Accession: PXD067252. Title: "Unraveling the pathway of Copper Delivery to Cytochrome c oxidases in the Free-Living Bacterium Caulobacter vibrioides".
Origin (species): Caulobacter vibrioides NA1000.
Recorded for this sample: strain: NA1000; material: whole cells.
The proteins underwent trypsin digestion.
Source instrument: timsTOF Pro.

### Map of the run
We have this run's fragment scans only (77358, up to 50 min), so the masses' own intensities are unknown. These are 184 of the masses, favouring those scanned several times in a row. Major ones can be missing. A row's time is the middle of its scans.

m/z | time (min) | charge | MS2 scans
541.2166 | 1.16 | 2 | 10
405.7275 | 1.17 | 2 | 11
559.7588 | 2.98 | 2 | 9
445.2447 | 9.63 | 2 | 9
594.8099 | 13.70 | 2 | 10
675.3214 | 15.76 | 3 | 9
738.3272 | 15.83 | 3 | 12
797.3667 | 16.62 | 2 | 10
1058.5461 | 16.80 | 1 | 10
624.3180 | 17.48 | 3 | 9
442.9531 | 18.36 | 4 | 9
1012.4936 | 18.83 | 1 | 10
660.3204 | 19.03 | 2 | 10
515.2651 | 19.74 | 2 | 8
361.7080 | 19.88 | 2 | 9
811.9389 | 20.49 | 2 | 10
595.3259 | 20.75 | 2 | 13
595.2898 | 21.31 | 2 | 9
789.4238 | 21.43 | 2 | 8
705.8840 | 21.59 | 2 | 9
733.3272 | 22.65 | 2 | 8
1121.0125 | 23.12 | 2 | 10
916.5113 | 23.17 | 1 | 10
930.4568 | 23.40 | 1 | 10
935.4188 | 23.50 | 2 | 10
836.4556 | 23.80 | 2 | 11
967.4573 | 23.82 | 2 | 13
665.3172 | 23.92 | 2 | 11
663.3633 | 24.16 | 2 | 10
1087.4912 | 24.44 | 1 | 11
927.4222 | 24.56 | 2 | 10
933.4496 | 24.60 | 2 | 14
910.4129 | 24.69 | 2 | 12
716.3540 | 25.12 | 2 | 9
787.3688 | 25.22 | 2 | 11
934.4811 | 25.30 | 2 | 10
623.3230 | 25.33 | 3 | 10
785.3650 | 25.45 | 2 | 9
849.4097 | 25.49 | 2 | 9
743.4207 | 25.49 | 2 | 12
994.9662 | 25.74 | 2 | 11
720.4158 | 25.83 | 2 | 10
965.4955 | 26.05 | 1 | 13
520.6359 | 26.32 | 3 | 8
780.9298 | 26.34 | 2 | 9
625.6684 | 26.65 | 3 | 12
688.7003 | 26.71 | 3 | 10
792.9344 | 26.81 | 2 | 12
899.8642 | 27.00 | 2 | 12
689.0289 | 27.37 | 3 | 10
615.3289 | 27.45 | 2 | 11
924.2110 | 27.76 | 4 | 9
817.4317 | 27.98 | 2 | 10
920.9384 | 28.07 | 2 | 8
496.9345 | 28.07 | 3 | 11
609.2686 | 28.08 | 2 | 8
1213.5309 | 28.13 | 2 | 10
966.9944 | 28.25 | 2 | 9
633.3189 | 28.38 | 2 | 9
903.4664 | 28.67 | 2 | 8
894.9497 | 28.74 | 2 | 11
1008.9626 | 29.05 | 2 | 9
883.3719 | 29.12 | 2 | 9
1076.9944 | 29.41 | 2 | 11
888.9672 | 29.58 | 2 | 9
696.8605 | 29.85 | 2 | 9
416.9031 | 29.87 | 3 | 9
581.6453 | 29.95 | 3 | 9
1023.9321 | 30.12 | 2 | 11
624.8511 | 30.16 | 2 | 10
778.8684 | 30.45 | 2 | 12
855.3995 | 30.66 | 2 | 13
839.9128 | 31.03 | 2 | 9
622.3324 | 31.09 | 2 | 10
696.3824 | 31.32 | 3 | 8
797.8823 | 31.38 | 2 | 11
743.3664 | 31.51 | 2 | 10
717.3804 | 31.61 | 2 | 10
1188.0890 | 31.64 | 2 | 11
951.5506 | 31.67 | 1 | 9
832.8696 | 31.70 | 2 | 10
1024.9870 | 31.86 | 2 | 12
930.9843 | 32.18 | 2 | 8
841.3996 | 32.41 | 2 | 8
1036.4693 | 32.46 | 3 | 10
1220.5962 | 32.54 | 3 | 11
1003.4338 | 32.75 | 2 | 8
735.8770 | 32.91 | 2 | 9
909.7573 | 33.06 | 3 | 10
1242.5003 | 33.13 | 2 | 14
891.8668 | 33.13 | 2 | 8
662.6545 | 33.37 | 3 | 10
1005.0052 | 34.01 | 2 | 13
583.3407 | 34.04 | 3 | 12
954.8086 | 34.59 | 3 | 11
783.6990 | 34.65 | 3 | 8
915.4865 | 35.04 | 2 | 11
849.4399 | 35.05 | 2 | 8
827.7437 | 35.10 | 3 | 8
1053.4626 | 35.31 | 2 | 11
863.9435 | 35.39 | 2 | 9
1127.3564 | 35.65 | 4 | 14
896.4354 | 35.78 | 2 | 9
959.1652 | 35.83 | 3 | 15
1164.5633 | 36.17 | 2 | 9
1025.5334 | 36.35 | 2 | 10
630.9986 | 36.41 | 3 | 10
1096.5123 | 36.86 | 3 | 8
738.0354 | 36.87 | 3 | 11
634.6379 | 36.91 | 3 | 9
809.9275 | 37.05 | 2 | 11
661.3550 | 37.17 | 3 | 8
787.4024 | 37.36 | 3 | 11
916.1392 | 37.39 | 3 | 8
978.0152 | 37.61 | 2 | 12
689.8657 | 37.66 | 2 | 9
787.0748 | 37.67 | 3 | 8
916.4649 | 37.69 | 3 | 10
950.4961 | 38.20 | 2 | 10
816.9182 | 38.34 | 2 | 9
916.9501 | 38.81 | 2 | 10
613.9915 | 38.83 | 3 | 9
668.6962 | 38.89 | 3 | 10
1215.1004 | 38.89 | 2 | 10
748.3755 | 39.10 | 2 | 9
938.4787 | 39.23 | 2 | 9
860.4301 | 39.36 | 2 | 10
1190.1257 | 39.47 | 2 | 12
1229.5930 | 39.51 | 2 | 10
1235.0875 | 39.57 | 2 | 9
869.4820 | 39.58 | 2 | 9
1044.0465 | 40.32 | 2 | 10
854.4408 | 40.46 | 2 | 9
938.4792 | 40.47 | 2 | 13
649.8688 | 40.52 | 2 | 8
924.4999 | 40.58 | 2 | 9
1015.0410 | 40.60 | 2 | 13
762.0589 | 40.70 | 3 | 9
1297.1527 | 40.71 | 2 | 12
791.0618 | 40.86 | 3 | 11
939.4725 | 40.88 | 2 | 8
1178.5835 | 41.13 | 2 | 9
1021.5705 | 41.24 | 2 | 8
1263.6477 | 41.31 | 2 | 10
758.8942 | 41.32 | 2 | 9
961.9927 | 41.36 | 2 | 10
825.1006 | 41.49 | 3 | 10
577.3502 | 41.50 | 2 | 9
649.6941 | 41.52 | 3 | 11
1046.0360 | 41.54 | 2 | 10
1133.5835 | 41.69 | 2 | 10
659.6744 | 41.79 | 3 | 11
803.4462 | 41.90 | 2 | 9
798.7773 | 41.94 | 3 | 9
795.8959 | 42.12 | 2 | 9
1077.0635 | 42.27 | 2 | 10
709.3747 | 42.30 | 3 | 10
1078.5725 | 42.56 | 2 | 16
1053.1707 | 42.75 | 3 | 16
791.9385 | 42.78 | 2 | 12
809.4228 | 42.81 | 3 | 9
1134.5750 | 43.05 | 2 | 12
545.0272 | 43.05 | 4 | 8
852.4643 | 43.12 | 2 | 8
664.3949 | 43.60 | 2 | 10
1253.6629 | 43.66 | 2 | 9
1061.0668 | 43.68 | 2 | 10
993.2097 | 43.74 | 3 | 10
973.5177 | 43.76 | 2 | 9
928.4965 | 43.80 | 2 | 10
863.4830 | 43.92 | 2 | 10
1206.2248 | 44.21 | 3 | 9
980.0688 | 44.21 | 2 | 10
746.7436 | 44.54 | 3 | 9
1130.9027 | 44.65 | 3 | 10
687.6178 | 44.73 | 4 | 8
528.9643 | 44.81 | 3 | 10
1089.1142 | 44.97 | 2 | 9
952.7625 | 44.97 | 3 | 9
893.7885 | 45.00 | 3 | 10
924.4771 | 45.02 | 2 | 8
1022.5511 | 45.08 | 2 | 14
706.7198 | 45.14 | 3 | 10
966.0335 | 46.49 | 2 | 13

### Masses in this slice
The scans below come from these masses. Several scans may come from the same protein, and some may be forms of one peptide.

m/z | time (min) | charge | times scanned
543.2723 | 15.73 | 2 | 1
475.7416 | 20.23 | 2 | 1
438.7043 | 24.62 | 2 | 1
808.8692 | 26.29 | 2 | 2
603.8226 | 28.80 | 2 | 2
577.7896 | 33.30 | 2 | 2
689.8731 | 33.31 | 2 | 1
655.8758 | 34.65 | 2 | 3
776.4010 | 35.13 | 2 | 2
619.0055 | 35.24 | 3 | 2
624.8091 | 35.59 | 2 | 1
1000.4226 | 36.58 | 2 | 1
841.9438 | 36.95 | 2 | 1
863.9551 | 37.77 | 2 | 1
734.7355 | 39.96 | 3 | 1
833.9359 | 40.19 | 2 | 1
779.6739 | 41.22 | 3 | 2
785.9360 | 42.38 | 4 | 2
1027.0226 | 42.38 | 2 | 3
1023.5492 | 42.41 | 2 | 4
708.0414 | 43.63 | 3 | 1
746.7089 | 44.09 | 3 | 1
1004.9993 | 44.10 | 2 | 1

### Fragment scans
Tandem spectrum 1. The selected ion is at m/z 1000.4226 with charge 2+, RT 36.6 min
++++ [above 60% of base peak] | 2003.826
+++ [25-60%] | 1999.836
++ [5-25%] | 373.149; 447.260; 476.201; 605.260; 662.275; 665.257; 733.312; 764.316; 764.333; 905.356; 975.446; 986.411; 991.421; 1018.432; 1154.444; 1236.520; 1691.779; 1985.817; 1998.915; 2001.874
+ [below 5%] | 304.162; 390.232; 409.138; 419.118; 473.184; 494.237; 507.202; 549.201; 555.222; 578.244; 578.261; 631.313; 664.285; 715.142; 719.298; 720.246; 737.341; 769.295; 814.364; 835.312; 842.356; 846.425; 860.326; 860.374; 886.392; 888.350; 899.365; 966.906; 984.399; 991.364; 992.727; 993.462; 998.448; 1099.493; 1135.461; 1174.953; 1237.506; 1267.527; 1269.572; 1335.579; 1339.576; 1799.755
Matched peaks:
| m/z | ion |
|---|---|
| 304.162 | y2 |
| 476.201 | y4 |
| 605.260 | y5 |
| 662.275 | y6 |
| 733.312 | y7 |
| 975.446 | y9 |
| 1135.461 | y10 |
| 1236.520 | y11 |
| 1335.579 | y12 |
| 814.364 | y14²⁺ |
| 373.149 | b3 |
| 665.257 | b5 |
| 764.333 | b6 |
| 1154.444 | b9 |
| 1267.527 | b10 |
| 991.421 | parent-H2O²⁺ |
| 1999.836 | parent |
Top candidate: AWDYEVTC[+57.0215]EIAGEGDER
Estimated confidence: confident, 99%
Source protein: Glycosyltransferase (CCNA_03277, A0A0H3CEG8)

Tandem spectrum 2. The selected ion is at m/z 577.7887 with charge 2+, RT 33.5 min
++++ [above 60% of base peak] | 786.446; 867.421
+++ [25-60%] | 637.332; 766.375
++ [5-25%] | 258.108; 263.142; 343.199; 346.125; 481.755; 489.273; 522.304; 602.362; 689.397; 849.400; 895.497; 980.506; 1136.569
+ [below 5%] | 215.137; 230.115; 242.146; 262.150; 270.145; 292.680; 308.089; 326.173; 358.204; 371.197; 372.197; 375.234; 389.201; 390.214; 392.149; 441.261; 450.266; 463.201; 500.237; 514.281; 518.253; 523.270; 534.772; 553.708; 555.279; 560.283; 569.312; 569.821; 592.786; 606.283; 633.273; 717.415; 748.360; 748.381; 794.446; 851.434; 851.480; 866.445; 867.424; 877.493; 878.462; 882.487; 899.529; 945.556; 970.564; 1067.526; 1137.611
Matched peaks: none made
Top candidate: unassigned

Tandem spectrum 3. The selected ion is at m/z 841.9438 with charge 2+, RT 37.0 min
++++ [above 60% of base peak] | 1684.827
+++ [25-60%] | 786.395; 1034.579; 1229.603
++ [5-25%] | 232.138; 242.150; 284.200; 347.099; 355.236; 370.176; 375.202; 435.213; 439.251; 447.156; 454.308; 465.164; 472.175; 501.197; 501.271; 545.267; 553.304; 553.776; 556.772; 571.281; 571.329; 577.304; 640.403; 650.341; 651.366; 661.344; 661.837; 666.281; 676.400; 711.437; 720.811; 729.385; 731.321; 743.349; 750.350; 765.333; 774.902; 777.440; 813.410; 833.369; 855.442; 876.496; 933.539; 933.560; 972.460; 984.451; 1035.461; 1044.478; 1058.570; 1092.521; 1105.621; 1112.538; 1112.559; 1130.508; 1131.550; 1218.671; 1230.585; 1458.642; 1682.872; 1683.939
Matched peaks:
| m/z | ion |
|---|---|
| 676.400 | y6 |
| 777.440 | y7 |
| 933.539 | y9 |
| 1034.579 | y10 |
| 1105.621 | y11 |
| 553.304 | y11²⁺ |
| 465.164 | b4 |
| 447.156 | b4-H2O |
Top candidate: TM[+15.9949]SEIATGVTSSLLTR
Estimated confidence: probable, 90%
Source protein: Flavin prenyltransferase UbiX (ubiX, A0A0H3CD02)
Probable second peptide in the scan: IIGC[+57.0215]EPAMYPSFTAK, charge 2, m/z 842.91; its peaks: y7 813.410, b9 1035.461, y10 1112.538, y13 1458.642

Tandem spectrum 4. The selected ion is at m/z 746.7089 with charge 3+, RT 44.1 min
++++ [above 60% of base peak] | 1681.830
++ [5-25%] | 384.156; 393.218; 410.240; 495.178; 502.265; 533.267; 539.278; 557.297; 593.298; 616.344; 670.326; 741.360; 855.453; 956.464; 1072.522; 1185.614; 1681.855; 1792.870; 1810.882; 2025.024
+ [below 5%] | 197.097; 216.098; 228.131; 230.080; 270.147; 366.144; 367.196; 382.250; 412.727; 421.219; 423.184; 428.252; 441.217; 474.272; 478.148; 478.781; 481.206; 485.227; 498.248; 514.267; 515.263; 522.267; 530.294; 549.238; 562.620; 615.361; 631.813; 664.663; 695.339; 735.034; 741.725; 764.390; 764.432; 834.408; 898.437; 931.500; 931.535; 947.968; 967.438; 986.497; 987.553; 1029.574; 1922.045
Matched peaks:
| m/z | ion |
|---|---|
| 533.267 | y5 |
| 670.326 | y6 |
| 741.360 | y7 |
| 1072.522 | y10 |
| 1185.614 | y11 |
| 593.298 | y11²⁺ |
| 764.390 | y14²⁺ |
| 1681.830 | y16 |
| 1810.882 | y17 |
| 956.464 | y18²⁺ |
| 2025.024 | y19 |
| 428.252 | b4 |
| 557.297 | b5 |
| 515.263 | y5-H2O |
| 1792.870 | y17-H2O |
| 947.968 | y18-NH3²⁺ |
| 410.240 | b4-H2O |
| 539.278 | b5-H2O |
| 230.080 | internal ND |
Top candidate: VNLTEPGNDLISMLAHGEATR
Estimated confidence: confident, 99%
Source protein: Cytochrome p450 (CCNA_00061, A0A0H3C2M5)

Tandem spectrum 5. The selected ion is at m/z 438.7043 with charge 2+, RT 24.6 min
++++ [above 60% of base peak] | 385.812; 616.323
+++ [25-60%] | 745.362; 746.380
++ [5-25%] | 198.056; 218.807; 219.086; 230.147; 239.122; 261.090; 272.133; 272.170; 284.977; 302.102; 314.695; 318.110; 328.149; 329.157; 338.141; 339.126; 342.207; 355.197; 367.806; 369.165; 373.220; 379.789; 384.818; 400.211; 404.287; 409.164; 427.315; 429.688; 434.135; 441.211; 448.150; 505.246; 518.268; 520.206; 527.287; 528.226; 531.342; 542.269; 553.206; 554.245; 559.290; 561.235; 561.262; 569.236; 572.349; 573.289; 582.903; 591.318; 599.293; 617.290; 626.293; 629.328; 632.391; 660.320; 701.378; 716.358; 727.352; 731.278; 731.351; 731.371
Matched peaks:
| m/z | ion |
|---|---|
| 272.170 | y2 |
| 373.220 | y3 |
| 559.290 | y4 |
| 616.323 | y5 |
| 745.362 | y6 |
| 261.090 | b2 |
| 318.110 | b3 |
| 542.269 | y4-NH3 |
| 599.293 | y5-NH3 |
| 727.352 | y6-H2O |
Top candidate: MEGWTPR
Estimated confidence: confident, 99%
Source protein: Conserved hypothetical membrane protein (CCNA_01289, A0A0H3C7L4)

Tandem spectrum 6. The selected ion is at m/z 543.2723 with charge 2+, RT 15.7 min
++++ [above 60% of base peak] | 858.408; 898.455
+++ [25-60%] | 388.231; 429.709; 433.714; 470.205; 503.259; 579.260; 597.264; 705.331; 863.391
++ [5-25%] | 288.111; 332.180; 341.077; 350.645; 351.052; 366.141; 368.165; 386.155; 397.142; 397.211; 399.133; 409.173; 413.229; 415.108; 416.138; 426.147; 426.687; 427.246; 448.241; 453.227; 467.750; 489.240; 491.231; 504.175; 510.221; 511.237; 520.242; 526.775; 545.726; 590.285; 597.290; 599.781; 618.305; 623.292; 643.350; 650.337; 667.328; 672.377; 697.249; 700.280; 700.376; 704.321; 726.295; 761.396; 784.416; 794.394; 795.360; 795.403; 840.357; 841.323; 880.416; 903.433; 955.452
Matched peaks:
| m/z | ion |
|---|---|
| 388.231 | y3 |
| 503.259 | y4 |
| 590.285 | y5 |
| 858.408 | y8 |
| 429.709 | y8²⁺ |
Top candidate: LNGPNSDVNR
Estimated confidence: confident, 99%
Source protein: Conserved hypothetical membrane protein (CCNA_02921, A0A0H3CBS8)

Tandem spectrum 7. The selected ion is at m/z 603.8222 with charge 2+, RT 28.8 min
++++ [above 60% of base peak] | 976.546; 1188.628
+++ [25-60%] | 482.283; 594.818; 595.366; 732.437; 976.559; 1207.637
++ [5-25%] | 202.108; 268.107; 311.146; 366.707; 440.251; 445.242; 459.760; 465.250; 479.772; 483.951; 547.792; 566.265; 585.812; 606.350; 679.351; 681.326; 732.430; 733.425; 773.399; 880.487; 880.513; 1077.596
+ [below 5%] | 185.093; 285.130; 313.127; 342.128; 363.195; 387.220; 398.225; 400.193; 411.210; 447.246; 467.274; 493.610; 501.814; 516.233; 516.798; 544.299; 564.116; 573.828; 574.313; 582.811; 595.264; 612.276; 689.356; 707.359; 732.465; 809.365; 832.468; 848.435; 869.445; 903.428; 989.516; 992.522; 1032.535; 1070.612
Matched peaks:
| m/z | ion |
|---|---|
| 482.283 | y4 |
| 595.366 | y5 |
| 732.430 | y6 |
| 440.251 | y7²⁺ |
| 976.546 | y8 |
| 1077.596 | y9 |
| 612.276 | b5 |
| 1032.535 | b9 |
| 465.250 | y4-NH3 |
| 707.359 | b6-H2O |
| 594.818 | parent-H2O²⁺ |
| 689.356 | internal PFHLGH |
Top candidate: ETPFHLGHLR
Estimated confidence: confident, 99%
Source protein: Flavin prenyltransferase UbiX (ubiX, A0A0H3CD02)

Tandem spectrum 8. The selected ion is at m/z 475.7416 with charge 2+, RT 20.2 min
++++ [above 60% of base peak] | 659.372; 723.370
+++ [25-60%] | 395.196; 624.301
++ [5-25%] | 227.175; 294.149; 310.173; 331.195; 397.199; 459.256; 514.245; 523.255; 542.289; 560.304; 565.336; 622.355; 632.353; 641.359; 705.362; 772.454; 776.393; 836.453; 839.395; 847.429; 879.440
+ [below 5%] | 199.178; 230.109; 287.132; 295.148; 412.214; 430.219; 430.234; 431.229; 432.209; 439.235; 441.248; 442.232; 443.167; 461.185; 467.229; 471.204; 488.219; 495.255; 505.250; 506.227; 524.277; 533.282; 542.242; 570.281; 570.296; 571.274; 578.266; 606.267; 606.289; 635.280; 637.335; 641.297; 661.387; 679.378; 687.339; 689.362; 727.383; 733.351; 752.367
Matched peaks:
| m/z | ion |
|---|---|
| 310.173 | y2 |
| 565.336 | y5 |
| 622.355 | y6 |
| 679.378 | y7 |
| 879.440 | y9 |
| 443.167 | b6 |
| 542.242 | b7 |
| 641.297 | b8 |
| 514.245 | a7 |
| 467.229 | parent-NH3²⁺ |
Top candidate: AMS[-18.0106]GGGVVYK
Estimated confidence: possible, 40%
Source protein: Acetyl esterase (CCNA_00810, A0A0H3C6L6), if the peptide is right

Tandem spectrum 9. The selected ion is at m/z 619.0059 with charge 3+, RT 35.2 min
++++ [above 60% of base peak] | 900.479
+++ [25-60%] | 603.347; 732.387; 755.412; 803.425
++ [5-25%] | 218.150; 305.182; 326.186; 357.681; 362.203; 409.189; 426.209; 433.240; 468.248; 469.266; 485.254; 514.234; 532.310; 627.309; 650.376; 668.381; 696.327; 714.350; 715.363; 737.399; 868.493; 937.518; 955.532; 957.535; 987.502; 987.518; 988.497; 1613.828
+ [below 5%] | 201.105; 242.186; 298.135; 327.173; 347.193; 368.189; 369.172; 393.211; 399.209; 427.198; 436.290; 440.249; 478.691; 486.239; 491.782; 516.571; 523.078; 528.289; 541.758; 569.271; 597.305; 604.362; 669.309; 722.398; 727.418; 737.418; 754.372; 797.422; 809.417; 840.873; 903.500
Matched peaks:
| m/z | ion |
|---|---|
| 218.150 | y2 |
| 305.182 | y3 |
| 362.203 | y4 |
| 433.240 | y5 |
| 532.310 | y6 |
| 603.347 | y7 |
| 732.387 | y8 |
| 803.425 | y9 |
| 900.479 | y10 |
| 987.518 | y11 |
| 1613.828 | y17 |
| 242.186 | b2 |
| 436.290 | b4 |
| 668.381 | b6 |
| 755.412 | b7 |
| 868.493 | b8 |
| 955.532 | b9 |
| 715.363 | y8-NH3 |
| 393.211 | y9-H2O²⁺ |
| 485.254 | y11-H2O²⁺ |
| 650.376 | b6-H2O |
| 737.399 | b7-H2O |
| 937.518 | b9-H2O |
| 469.266 | b9-H2O²⁺ |
| 727.418 | a7 |
| 427.198 | internal PPMT |
| 468.248 | internal PAEAV |
| 514.234 | internal PPMTS |
Top candidate: KLPPMTSLSPAEAVAGSAK
Estimated confidence: confident, 99%
Source protein: Acetyl esterase (CCNA_00810, A0A0H3C6L6)

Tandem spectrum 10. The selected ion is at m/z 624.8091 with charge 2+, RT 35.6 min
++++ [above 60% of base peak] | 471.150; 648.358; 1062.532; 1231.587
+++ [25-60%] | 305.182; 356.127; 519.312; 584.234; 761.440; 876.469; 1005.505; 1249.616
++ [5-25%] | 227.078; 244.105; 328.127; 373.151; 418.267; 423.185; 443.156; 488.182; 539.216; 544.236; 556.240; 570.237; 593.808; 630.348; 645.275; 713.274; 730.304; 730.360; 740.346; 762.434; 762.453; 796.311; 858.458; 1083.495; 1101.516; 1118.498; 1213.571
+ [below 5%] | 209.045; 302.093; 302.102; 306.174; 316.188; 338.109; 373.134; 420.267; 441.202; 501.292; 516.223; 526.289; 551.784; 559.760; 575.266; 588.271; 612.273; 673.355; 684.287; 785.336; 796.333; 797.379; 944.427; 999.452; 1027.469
Matched peaks:
| m/z | ion |
|---|---|
| 305.182 | y3 |
| 418.267 | y4 |
| 519.312 | y5 |
| 648.358 | y6 |
| 761.440 | y7 |
| 876.469 | y8 |
| 1005.505 | y9 |
| 1062.532 | y10 |
| 244.105 | b2 |
| 373.151 | b3 |
| 488.182 | b4 |
| 730.304 | b6 |
| 944.427 | b8 |
| 630.348 | y6-H2O |
| 858.458 | y8-H2O |
| 1027.469 | b9-H2O |
| 316.188 | internal TIT |
Top candidate: WGEDLETITGK
Estimated confidence: confident, 99%
Source protein: Flavin prenyltransferase UbiX (ubiX, A0A0H3CD02)

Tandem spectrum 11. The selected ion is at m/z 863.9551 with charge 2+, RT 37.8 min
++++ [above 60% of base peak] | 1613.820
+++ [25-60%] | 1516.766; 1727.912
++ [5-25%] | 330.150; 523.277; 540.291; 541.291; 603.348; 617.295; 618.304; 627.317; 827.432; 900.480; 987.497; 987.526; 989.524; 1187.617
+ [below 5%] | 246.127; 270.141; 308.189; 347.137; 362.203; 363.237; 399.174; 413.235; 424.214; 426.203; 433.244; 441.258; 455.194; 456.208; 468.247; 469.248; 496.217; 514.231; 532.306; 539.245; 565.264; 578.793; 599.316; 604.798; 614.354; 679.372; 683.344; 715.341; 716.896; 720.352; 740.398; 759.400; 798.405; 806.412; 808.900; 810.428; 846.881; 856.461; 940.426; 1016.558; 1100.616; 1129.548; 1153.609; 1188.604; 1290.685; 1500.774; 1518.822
Against scan 9, the neutral mass is about 128.10 Da lighter. The peaks in common include that scan's y4, y5, y6, y7, y10, y11 and y17. Moved by the same mass: scan 9's b6 to 540.291 (b5 here), b7 to 627.317 (b6 here), b8 to 740.398 (b7 here), b9 to 827.432 (b8 here).
Matched peaks:
| m/z | ion |
|---|---|
| 362.203 | y4 |
| 433.244 | y5 |
| 532.306 | y6 |
| 603.348 | y7 |
| 900.480 | y10 |
| 987.497 | y11 |
| 1100.616 | y12 |
| 1187.617 | y13 |
| 1516.766 | y16 |
| 1613.820 | y17 |
| 540.291 | b5 |
| 627.317 | b6 |
| 740.398 | b7 |
| 827.432 | b8 |
| 798.405 | y17-H2O²⁺ |
| 330.150 | internal PMT |
| 468.247 | internal PAEAV |
| 514.231 | internal PPMTS |
| 617.295 | internal PMTSLS |
Top candidate: LPPMTSLSPAEAVAGSAK
Estimated confidence: confident, 99%
Source protein: Acetyl esterase (CCNA_00810, A0A0H3C6L6)

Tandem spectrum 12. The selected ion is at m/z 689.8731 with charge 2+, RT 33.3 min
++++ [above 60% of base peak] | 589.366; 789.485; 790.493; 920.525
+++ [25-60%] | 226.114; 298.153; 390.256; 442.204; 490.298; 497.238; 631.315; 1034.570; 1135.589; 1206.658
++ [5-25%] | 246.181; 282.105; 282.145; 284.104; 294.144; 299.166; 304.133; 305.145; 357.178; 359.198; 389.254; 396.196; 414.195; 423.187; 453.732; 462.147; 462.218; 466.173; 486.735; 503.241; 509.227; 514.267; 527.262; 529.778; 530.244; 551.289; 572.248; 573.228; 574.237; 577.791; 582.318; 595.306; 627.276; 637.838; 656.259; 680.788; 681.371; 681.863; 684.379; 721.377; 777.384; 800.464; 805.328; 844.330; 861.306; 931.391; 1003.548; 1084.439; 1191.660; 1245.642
Matched peaks:
| m/z | ion |
|---|---|
| 389.254 | y3 |
| 490.298 | y4 |
| 589.366 | y5 |
| 789.485 | y7 |
| 920.525 | y8 |
| 1034.570 | y9 |
| 1206.658 | y11 |
| 226.114 | b3-H2O |
| 572.248 | b6-H2O |
| 573.228 | b6-NH3 |
| 681.371 | parent-NH3²⁺ |
Top candidate: ATATNMTVVTTLR
Estimated confidence: confident, 99%
Source protein: Type IV secretory pathway, VirB9 channel protein (CCNA_02503, A0A0H3CCA3)

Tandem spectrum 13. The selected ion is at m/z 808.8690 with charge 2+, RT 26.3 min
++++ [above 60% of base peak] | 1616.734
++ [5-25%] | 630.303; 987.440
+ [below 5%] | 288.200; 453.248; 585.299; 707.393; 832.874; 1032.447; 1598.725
Matched peaks:
| m/z | ion |
|---|---|
| 630.303 | y5 |
| 1032.447 | y9 |
| 585.299 | b5 |
| 987.440 | b9 |
| 453.248 | b4-NH3 |
| 1616.734 | parent |
Top candidate: EALRDETGDPWDGR
Estimated confidence: possible, 60%
Source protein: Quinol cytochrome oxidase polypeptide I (qoxB, A0A0H3C8Y3), if the peptide is right

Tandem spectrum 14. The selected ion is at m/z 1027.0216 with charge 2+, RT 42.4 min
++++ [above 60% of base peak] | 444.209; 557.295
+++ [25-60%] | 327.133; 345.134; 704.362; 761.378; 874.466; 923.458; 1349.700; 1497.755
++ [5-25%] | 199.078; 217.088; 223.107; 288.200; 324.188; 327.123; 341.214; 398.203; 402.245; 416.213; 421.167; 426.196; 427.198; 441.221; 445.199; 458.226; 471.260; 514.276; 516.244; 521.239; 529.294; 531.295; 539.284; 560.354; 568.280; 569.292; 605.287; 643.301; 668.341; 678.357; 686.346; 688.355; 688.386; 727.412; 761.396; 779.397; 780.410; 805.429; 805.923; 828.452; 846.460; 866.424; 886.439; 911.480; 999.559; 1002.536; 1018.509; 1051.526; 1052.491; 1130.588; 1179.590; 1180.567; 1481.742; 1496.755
Matched peaks:
| m/z | ion |
|---|---|
| 288.200 | y2 |
| 402.245 | y3 |
| 531.295 | y4 |
| 678.357 | y5 |
| 779.397 | y6 |
| 866.424 | y7 |
| 923.458 | y8 |
| 1051.526 | y9 |
| 1179.590 | y10 |
| 1349.700 | y12 |
| 1496.755 | y13 |
| 805.429 | y14²⁺ |
| 345.134 | b3 |
| 444.209 | b4 |
| 557.295 | b5 |
| 704.362 | b6 |
| 761.378 | b7 |
| 874.466 | b8 |
| 1002.536 | b9 |
| 1130.588 | b10 |
| 761.396 | y6-H2O |
| 327.133 | b3-H2O |
| 426.196 | b4-H2O |
| 539.284 | b5-H2O |
| 686.346 | b6-H2O |
| 416.213 | a4 |
| 1018.509 | parent-NH3²⁺ |
| 1497.755 | y13 iso1 |
Top candidate: DTQVLFGIQQGSTFENLR
Estimated confidence: confident, 99%
Source protein: Queuine tRNA-ribosyltransferase (tgt, Q9A7Y1)

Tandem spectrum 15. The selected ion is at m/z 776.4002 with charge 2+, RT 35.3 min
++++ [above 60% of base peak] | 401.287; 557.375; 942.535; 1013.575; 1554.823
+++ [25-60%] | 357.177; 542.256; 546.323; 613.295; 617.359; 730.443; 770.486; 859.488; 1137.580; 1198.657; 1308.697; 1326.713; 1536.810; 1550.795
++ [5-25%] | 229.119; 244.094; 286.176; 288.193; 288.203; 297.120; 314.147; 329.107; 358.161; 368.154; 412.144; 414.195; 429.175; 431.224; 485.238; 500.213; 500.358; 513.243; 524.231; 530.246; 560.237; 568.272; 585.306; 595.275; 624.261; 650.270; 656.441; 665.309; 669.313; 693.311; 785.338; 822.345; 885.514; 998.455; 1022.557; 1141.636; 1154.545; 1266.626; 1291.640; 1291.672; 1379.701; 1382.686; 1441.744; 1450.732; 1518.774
Matched peaks:
| m/z | ion |
|---|---|
| 546.323 | y5 |
| 617.359 | y6 |
| 730.443 | y7 |
| 859.488 | y8 |
| 1022.557 | y9 |
| 1137.580 | y10 |
| 1266.626 | y11 |
| 1379.701 | y12 |
| 1450.732 | y13 |
| 286.176 | b3 |
| 530.246 | b5 |
| 693.311 | b6 |
| 822.345 | b7 |
Top candidate: TALEDYELAGQTIK
Estimated confidence: confident, 99%
Source protein: Cytochrome p450 (CCNA_00061, A0A0H3C2M5)

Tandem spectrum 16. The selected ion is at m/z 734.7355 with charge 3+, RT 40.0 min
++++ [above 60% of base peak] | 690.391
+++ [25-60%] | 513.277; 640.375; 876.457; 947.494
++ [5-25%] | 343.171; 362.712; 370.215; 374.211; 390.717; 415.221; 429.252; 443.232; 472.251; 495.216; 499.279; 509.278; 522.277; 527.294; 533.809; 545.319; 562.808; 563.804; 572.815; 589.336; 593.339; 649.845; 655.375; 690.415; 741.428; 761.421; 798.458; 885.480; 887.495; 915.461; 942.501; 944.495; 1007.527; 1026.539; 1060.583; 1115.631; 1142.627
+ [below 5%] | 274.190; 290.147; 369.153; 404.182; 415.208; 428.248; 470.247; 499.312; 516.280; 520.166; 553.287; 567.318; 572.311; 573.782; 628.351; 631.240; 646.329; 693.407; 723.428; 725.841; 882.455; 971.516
Matched peaks:
| m/z | ion |
|---|---|
| 274.190 | y2 |
| 593.339 | y5 |
| 690.391 | y6 |
| 761.421 | y7 |
| 876.457 | y8 |
| 947.494 | y9 |
| 1060.583 | y10 |
| 343.171 | b3 |
| 527.294 | b5 |
| 640.375 | b6 |
| 741.428 | b7 |
| 798.458 | b8 |
| 885.480 | b9 |
| 942.501 | b10 |
| 522.277 | b11²⁺ |
| 1142.627 | b12 |
| 628.351 | b13²⁺ |
| 509.278 | b5-H2O |
| 723.428 | b7-H2O |
| 390.717 | b8-H2O²⁺ |
| 1026.539 | b11-NH3 |
| 513.277 | b11-H2O²⁺ |
| 562.808 | b12-H2O²⁺ |
| 516.280 | internal PAFTV |
Top candidate: RADAIITGSGTVLADAPAFTVR
Estimated confidence: confident, 99%
Source protein: Riboflavin biosynthesis protein RibD (CCNA_00929, A0A0H3C5Y7)

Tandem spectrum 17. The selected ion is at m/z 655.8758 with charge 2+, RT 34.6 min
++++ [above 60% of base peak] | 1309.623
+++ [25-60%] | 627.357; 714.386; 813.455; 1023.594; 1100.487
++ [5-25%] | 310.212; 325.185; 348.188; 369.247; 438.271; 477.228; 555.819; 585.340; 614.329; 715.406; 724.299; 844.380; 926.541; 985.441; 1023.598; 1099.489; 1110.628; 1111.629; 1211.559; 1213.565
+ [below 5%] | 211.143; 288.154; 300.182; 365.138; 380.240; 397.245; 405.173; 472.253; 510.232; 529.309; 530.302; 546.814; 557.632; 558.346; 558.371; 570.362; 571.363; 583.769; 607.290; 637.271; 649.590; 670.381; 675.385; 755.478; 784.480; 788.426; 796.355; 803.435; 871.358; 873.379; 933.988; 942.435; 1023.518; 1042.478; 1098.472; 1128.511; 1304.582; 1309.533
Matched peaks:
| m/z | ion |
|---|---|
| 530.302 | y5 |
| 627.357 | y6 |
| 714.386 | y7 |
| 813.455 | y8 |
| 926.541 | y9 |
| 1023.594 | y10 |
| 1110.628 | y11 |
| 555.819 | y11²⁺ |
| 288.154 | b3 |
| 546.814 | y11-H2O²⁺ |
| 310.212 | internal PIV |
| 397.245 | internal VSPI |
Top candidate: TVSPIVSPANLGR
Estimated confidence: confident, 99%
Source protein: Cytochrome p450 (CCNA_00061, A0A0H3C2M5)

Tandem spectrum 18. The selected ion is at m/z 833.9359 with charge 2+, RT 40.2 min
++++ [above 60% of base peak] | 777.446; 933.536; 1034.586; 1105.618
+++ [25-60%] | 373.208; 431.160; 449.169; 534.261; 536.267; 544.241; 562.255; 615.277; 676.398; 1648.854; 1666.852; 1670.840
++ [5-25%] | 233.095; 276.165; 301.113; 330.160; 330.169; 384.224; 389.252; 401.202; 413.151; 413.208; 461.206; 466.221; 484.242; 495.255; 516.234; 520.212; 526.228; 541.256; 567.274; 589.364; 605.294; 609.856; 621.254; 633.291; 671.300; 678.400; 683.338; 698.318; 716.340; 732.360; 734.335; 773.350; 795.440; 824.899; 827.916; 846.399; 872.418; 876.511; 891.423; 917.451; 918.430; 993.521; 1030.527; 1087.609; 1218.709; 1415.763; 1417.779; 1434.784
Against scan 3, this peptide measures about 16.02 Da lighter. Shared peaks include that scan's y6, y7, y9, y10 and y11.
Matched peaks:
| m/z | ion |
|---|---|
| 276.165 | y2 |
| 389.252 | y3 |
| 589.364 | y5 |
| 676.398 | y6 |
| 777.446 | y7 |
| 876.511 | y8 |
| 933.536 | y9 |
| 1034.586 | y10 |
| 1105.618 | y11 |
| 1218.709 | y12 |
| 609.856 | y12²⁺ |
| 1434.784 | y14 |
| 233.095 | b2 |
| 449.169 | b4 |
| 562.255 | b5 |
| 633.291 | b6 |
| 734.335 | b7 |
| 1087.609 | y11-H2O |
| 431.160 | b4-H2O |
| 544.241 | b5-H2O |
| 615.277 | b6-H2O |
| 716.340 | b7-H2O |
| 773.350 | b8-H2O |
| 872.418 | b9-H2O |
| 534.261 | a5 |
| 605.294 | a6 |
| 401.202 | internal SEIA |
| 461.206 | internal MSEI |
Top candidate: TMSEIATGVTSSLLTR
Estimated confidence: confident, 99%
Source protein: Flavin prenyltransferase UbiX (ubiX, A0A0H3CD02)

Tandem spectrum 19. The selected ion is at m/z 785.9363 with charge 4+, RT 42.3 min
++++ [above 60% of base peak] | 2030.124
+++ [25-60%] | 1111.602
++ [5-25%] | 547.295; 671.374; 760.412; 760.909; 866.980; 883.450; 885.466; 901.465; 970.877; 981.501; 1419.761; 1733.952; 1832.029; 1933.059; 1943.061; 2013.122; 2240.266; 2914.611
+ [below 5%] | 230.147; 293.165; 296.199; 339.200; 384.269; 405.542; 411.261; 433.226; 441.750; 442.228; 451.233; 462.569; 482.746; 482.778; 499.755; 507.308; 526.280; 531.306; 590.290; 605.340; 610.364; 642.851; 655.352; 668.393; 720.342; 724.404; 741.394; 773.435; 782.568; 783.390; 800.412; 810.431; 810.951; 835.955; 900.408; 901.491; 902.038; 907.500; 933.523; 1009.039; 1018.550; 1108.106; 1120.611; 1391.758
Matched peaks: none made
Top candidate: no peptide assigned

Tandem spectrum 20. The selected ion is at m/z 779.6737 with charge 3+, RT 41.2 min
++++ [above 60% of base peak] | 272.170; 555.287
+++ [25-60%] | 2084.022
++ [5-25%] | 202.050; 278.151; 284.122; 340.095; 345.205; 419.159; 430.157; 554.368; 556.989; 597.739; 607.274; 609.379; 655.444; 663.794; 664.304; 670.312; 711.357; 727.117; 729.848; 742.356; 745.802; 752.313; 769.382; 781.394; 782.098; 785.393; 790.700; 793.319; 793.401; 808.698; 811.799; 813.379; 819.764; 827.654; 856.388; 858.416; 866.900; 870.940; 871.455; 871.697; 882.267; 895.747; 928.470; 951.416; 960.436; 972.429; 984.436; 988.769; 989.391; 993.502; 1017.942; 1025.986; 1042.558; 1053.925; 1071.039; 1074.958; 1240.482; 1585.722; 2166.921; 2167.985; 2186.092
Matched peaks:
| m/z | ion |
|---|---|
| 272.170 | y2 |
| 555.287 | y5 |
| 278.151 | y5²⁺ |
| 670.312 | y6 |
| 856.388 | y8 |
| 984.436 | y10 |
| 1585.722 | y15 |
| 866.900 | y16²⁺ |
| 419.159 | b4 |
| 752.313 | b6 |
| 1240.482 | b10 |
| 951.416 | y17-NH3²⁺ |
| 284.122 | internal ADP |
Top candidate: ATMDWFMGHYIGADADPADPR
Estimated confidence: probable, 90%
Source protein: Acetyl esterase (CCNA_00810, A0A0H3C6L6)

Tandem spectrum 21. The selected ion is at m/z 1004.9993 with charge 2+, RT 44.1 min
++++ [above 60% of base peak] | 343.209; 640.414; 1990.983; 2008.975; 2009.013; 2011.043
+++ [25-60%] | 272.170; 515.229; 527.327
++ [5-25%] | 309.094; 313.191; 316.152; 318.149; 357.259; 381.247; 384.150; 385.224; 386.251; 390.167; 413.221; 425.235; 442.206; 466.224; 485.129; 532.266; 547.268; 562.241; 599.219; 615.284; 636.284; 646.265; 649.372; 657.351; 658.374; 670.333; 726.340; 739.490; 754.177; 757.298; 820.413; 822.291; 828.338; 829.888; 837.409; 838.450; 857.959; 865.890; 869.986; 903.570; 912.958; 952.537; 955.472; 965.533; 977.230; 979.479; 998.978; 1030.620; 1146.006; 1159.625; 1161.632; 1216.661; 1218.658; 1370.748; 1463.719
Matched peaks:
| m/z | ion |
|---|---|
| 272.170 | y2 |
| 343.209 | y3 |
| 527.327 | y5 |
| 640.414 | y6 |
| 739.490 | y7 |
| 1030.620 | y9 |
| 1216.661 | y11 |
| 1463.719 | y13 |
| 955.472 | y17²⁺ |
| 318.149 | b3 |
| 837.409 | y15-H2O²⁺ |
| 413.221 | b4-H2O |
| 615.284 | b6-H2O |
| 2008.975 | parent |
| 316.152 | internal SLD |
Top candidate: VMSLDSC[+57.0215]ADQYVLALAPR
Estimated confidence: confident, 99%
Source protein: ABC-transporter substrate binding protein (CCNA_01249, A0A0H3C630)

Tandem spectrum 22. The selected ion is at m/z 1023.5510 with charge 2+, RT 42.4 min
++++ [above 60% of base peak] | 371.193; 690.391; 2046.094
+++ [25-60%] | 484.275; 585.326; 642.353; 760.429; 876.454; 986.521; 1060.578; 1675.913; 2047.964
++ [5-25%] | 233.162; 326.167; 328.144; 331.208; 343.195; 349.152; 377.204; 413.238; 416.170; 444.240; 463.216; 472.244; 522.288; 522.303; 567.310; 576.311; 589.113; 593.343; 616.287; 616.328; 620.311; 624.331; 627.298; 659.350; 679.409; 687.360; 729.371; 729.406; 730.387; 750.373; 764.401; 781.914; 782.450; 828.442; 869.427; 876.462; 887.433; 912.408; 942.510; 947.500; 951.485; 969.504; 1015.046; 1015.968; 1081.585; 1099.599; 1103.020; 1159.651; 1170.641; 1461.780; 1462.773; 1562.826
Relative to scan 16, this peptide measures about 156.10 Da lighter. The peaks in common include that scan's y5, y6, y8, y9 and y10. Shifted by that mass: scan 16's b5 to 371.193 (b4 here), b6 to 484.275 (b5 here), b7 to 585.326 (b6 here), b8 to 642.353 (b7 here), b9 to 729.371 (b8 here).
Matched peaks:
| m/z | ion |
|---|---|
| 522.303 | y4 |
| 593.343 | y5 |
| 690.391 | y6 |
| 876.454 | y8 |
| 947.500 | y9 |
| 1060.578 | y10 |
| 1159.651 | y11 |
| 659.350 | y13²⁺ |
| 1461.780 | y15 |
| 1562.826 | y16 |
| 781.914 | y16²⁺ |
| 1675.913 | y17 |
| 371.193 | b4 |
| 484.275 | b5 |
| 585.326 | b6 |
| 642.353 | b7 |
| 729.371 | b8 |
| 887.433 | b10 |
| 986.521 | b11 |
| 1099.599 | b12 |
| 1170.641 | b13 |
| 576.311 | y5-NH3 |
| 522.288 | y10-NH3²⁺ |
| 567.310 | b6-H2O |
| 624.331 | b7-H2O |
| 869.427 | b10-H2O |
| 1081.585 | b12-H2O |
| 343.195 | a4 |
| 1015.046 | parent-NH3²⁺ |
| 2046.094 | parent |
| 413.238 | internal DAII |
| 1462.773 | y15 iso1 |
Top candidate: ADAIITGSGTVLADAPAFTVR
Estimated confidence: confident, 99%
Source protein: Riboflavin biosynthesis protein RibD (CCNA_00929, A0A0H3C5Y7)

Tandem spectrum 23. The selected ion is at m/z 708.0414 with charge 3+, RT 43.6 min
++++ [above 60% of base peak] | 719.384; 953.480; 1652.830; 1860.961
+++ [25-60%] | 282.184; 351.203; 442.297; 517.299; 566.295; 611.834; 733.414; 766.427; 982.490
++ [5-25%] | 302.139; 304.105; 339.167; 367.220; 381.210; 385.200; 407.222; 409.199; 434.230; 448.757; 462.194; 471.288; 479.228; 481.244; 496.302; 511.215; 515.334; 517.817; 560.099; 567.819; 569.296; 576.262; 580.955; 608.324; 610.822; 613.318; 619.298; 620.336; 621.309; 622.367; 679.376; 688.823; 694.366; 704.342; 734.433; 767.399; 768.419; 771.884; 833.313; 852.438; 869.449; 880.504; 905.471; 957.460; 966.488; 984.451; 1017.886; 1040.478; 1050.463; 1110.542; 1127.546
Matched peaks:
| m/z | ion |
|---|---|
| 517.299 | y4 |
| 719.384 | y6 |
| 953.480 | y8 |
| 1127.546 | y10 |
| 1652.830 | y15 |
Top candidate: LIATAPLTDVSSSFAMEQIK
Estimated confidence: probable, 90%
Source protein: AsnC-family transcriptional regulator (CCNA_00432, A0A0H3C5E2)

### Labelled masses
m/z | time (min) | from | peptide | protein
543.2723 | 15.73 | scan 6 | LNGPNSDVNR | Conserved hypothetical membrane protein (A0A0H3CBS8)
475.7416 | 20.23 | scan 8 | AMS[-18.0106]GGGVVYK (only a guess) | Acetyl esterase (A0A0H3C6L6), if the peptide is right
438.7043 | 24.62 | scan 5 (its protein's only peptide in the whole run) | MEGWTPR | Conserved hypothetical membrane protein (A0A0H3C7L4) (rests on one peptide)
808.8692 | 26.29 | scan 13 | EALRDETGDPWDGR (uncertain) | qoxB, if the peptide is right
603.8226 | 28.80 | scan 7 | ETPFHLGHLR | ubiX
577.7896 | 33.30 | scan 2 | unknown | -
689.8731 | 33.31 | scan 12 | ATATNMTVVTTLR | Type IV secretory pathway, VirB9 channel protein (A0A0H3CCA3)
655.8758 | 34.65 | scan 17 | TVSPIVSPANLGR | Cytochrome p450 (A0A0H3C2M5)
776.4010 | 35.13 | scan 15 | TALEDYELAGQTIK | Cytochrome p450 (A0A0H3C2M5)
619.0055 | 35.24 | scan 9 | KLPPMTSLSPAEAVAGSAK | Acetyl esterase (A0A0H3C6L6)
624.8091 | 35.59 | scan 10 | WGEDLETITGK | ubiX
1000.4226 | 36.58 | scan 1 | AWDYEVTC[+57.0215]EIAGEGDER | Glycosyltransferase (A0A0H3CEG8)
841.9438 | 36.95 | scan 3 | TM[+15.9949]SEIATGVTSSLLTR | ubiX
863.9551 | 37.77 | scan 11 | LPPMTSLSPAEAVAGSAK | Acetyl esterase (A0A0H3C6L6)
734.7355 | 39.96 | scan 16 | RADAIITGSGTVLADAPAFTVR | Riboflavin biosynthesis protein RibD (A0A0H3C5Y7)
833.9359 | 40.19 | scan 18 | TMSEIATGVTSSLLTR | ubiX
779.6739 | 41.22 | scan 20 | ATMDWFMGHYIGADADPADPR | Acetyl esterase (A0A0H3C6L6)
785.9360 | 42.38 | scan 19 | unknown | -
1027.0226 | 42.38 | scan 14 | DTQVLFGIQQGSTFENLR | tgt
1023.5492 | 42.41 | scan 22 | ADAIITGSGTVLADAPAFTVR | Riboflavin biosynthesis protein RibD (A0A0H3C5Y7)
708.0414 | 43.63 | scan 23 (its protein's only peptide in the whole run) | LIATAPLTDVSSSFAMEQIK | AsnC-family transcriptional regulator (A0A0H3C5E2) (rests on one peptide)
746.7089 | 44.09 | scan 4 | VNLTEPGNDLISMLAHGEATR | Cytochrome p450 (A0A0H3C2M5)
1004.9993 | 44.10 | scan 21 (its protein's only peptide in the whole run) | VMSLDSC[+57.0215]ADQYVLALAPR | ABC-transporter substrate binding protein (A0A0H3C630) (rests on one peptide)

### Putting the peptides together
- Scans 3, 7, 10 and 18: 3 peptides of Flavin prenyltransferase UbiX (ubiX, A0A0H3CD02). These scans cover residues 99-114, 132-141 and 192-202 of its 205 residues.
- Scans 4, 15 and 17: 3 peptides of Cytochrome p450 (CCNA_00061, A0A0H3C2M5). These scans cover residues 118-130, 222-242 and 312-325 of its 422 residues.
- Scans 9, 11 and 20: 3 peptides of Acetyl esterase (CCNA_00810, A0A0H3C6L6). These scans cover residues 83-101 and 275-295 of its 380 residues. Scan 8 may belong here too.
- Scans 16 and 22: 2 peptides of Riboflavin biosynthesis protein RibD (CCNA_00929, A0A0H3C5Y7). These scans cover residues 207-228 of its 331 residues.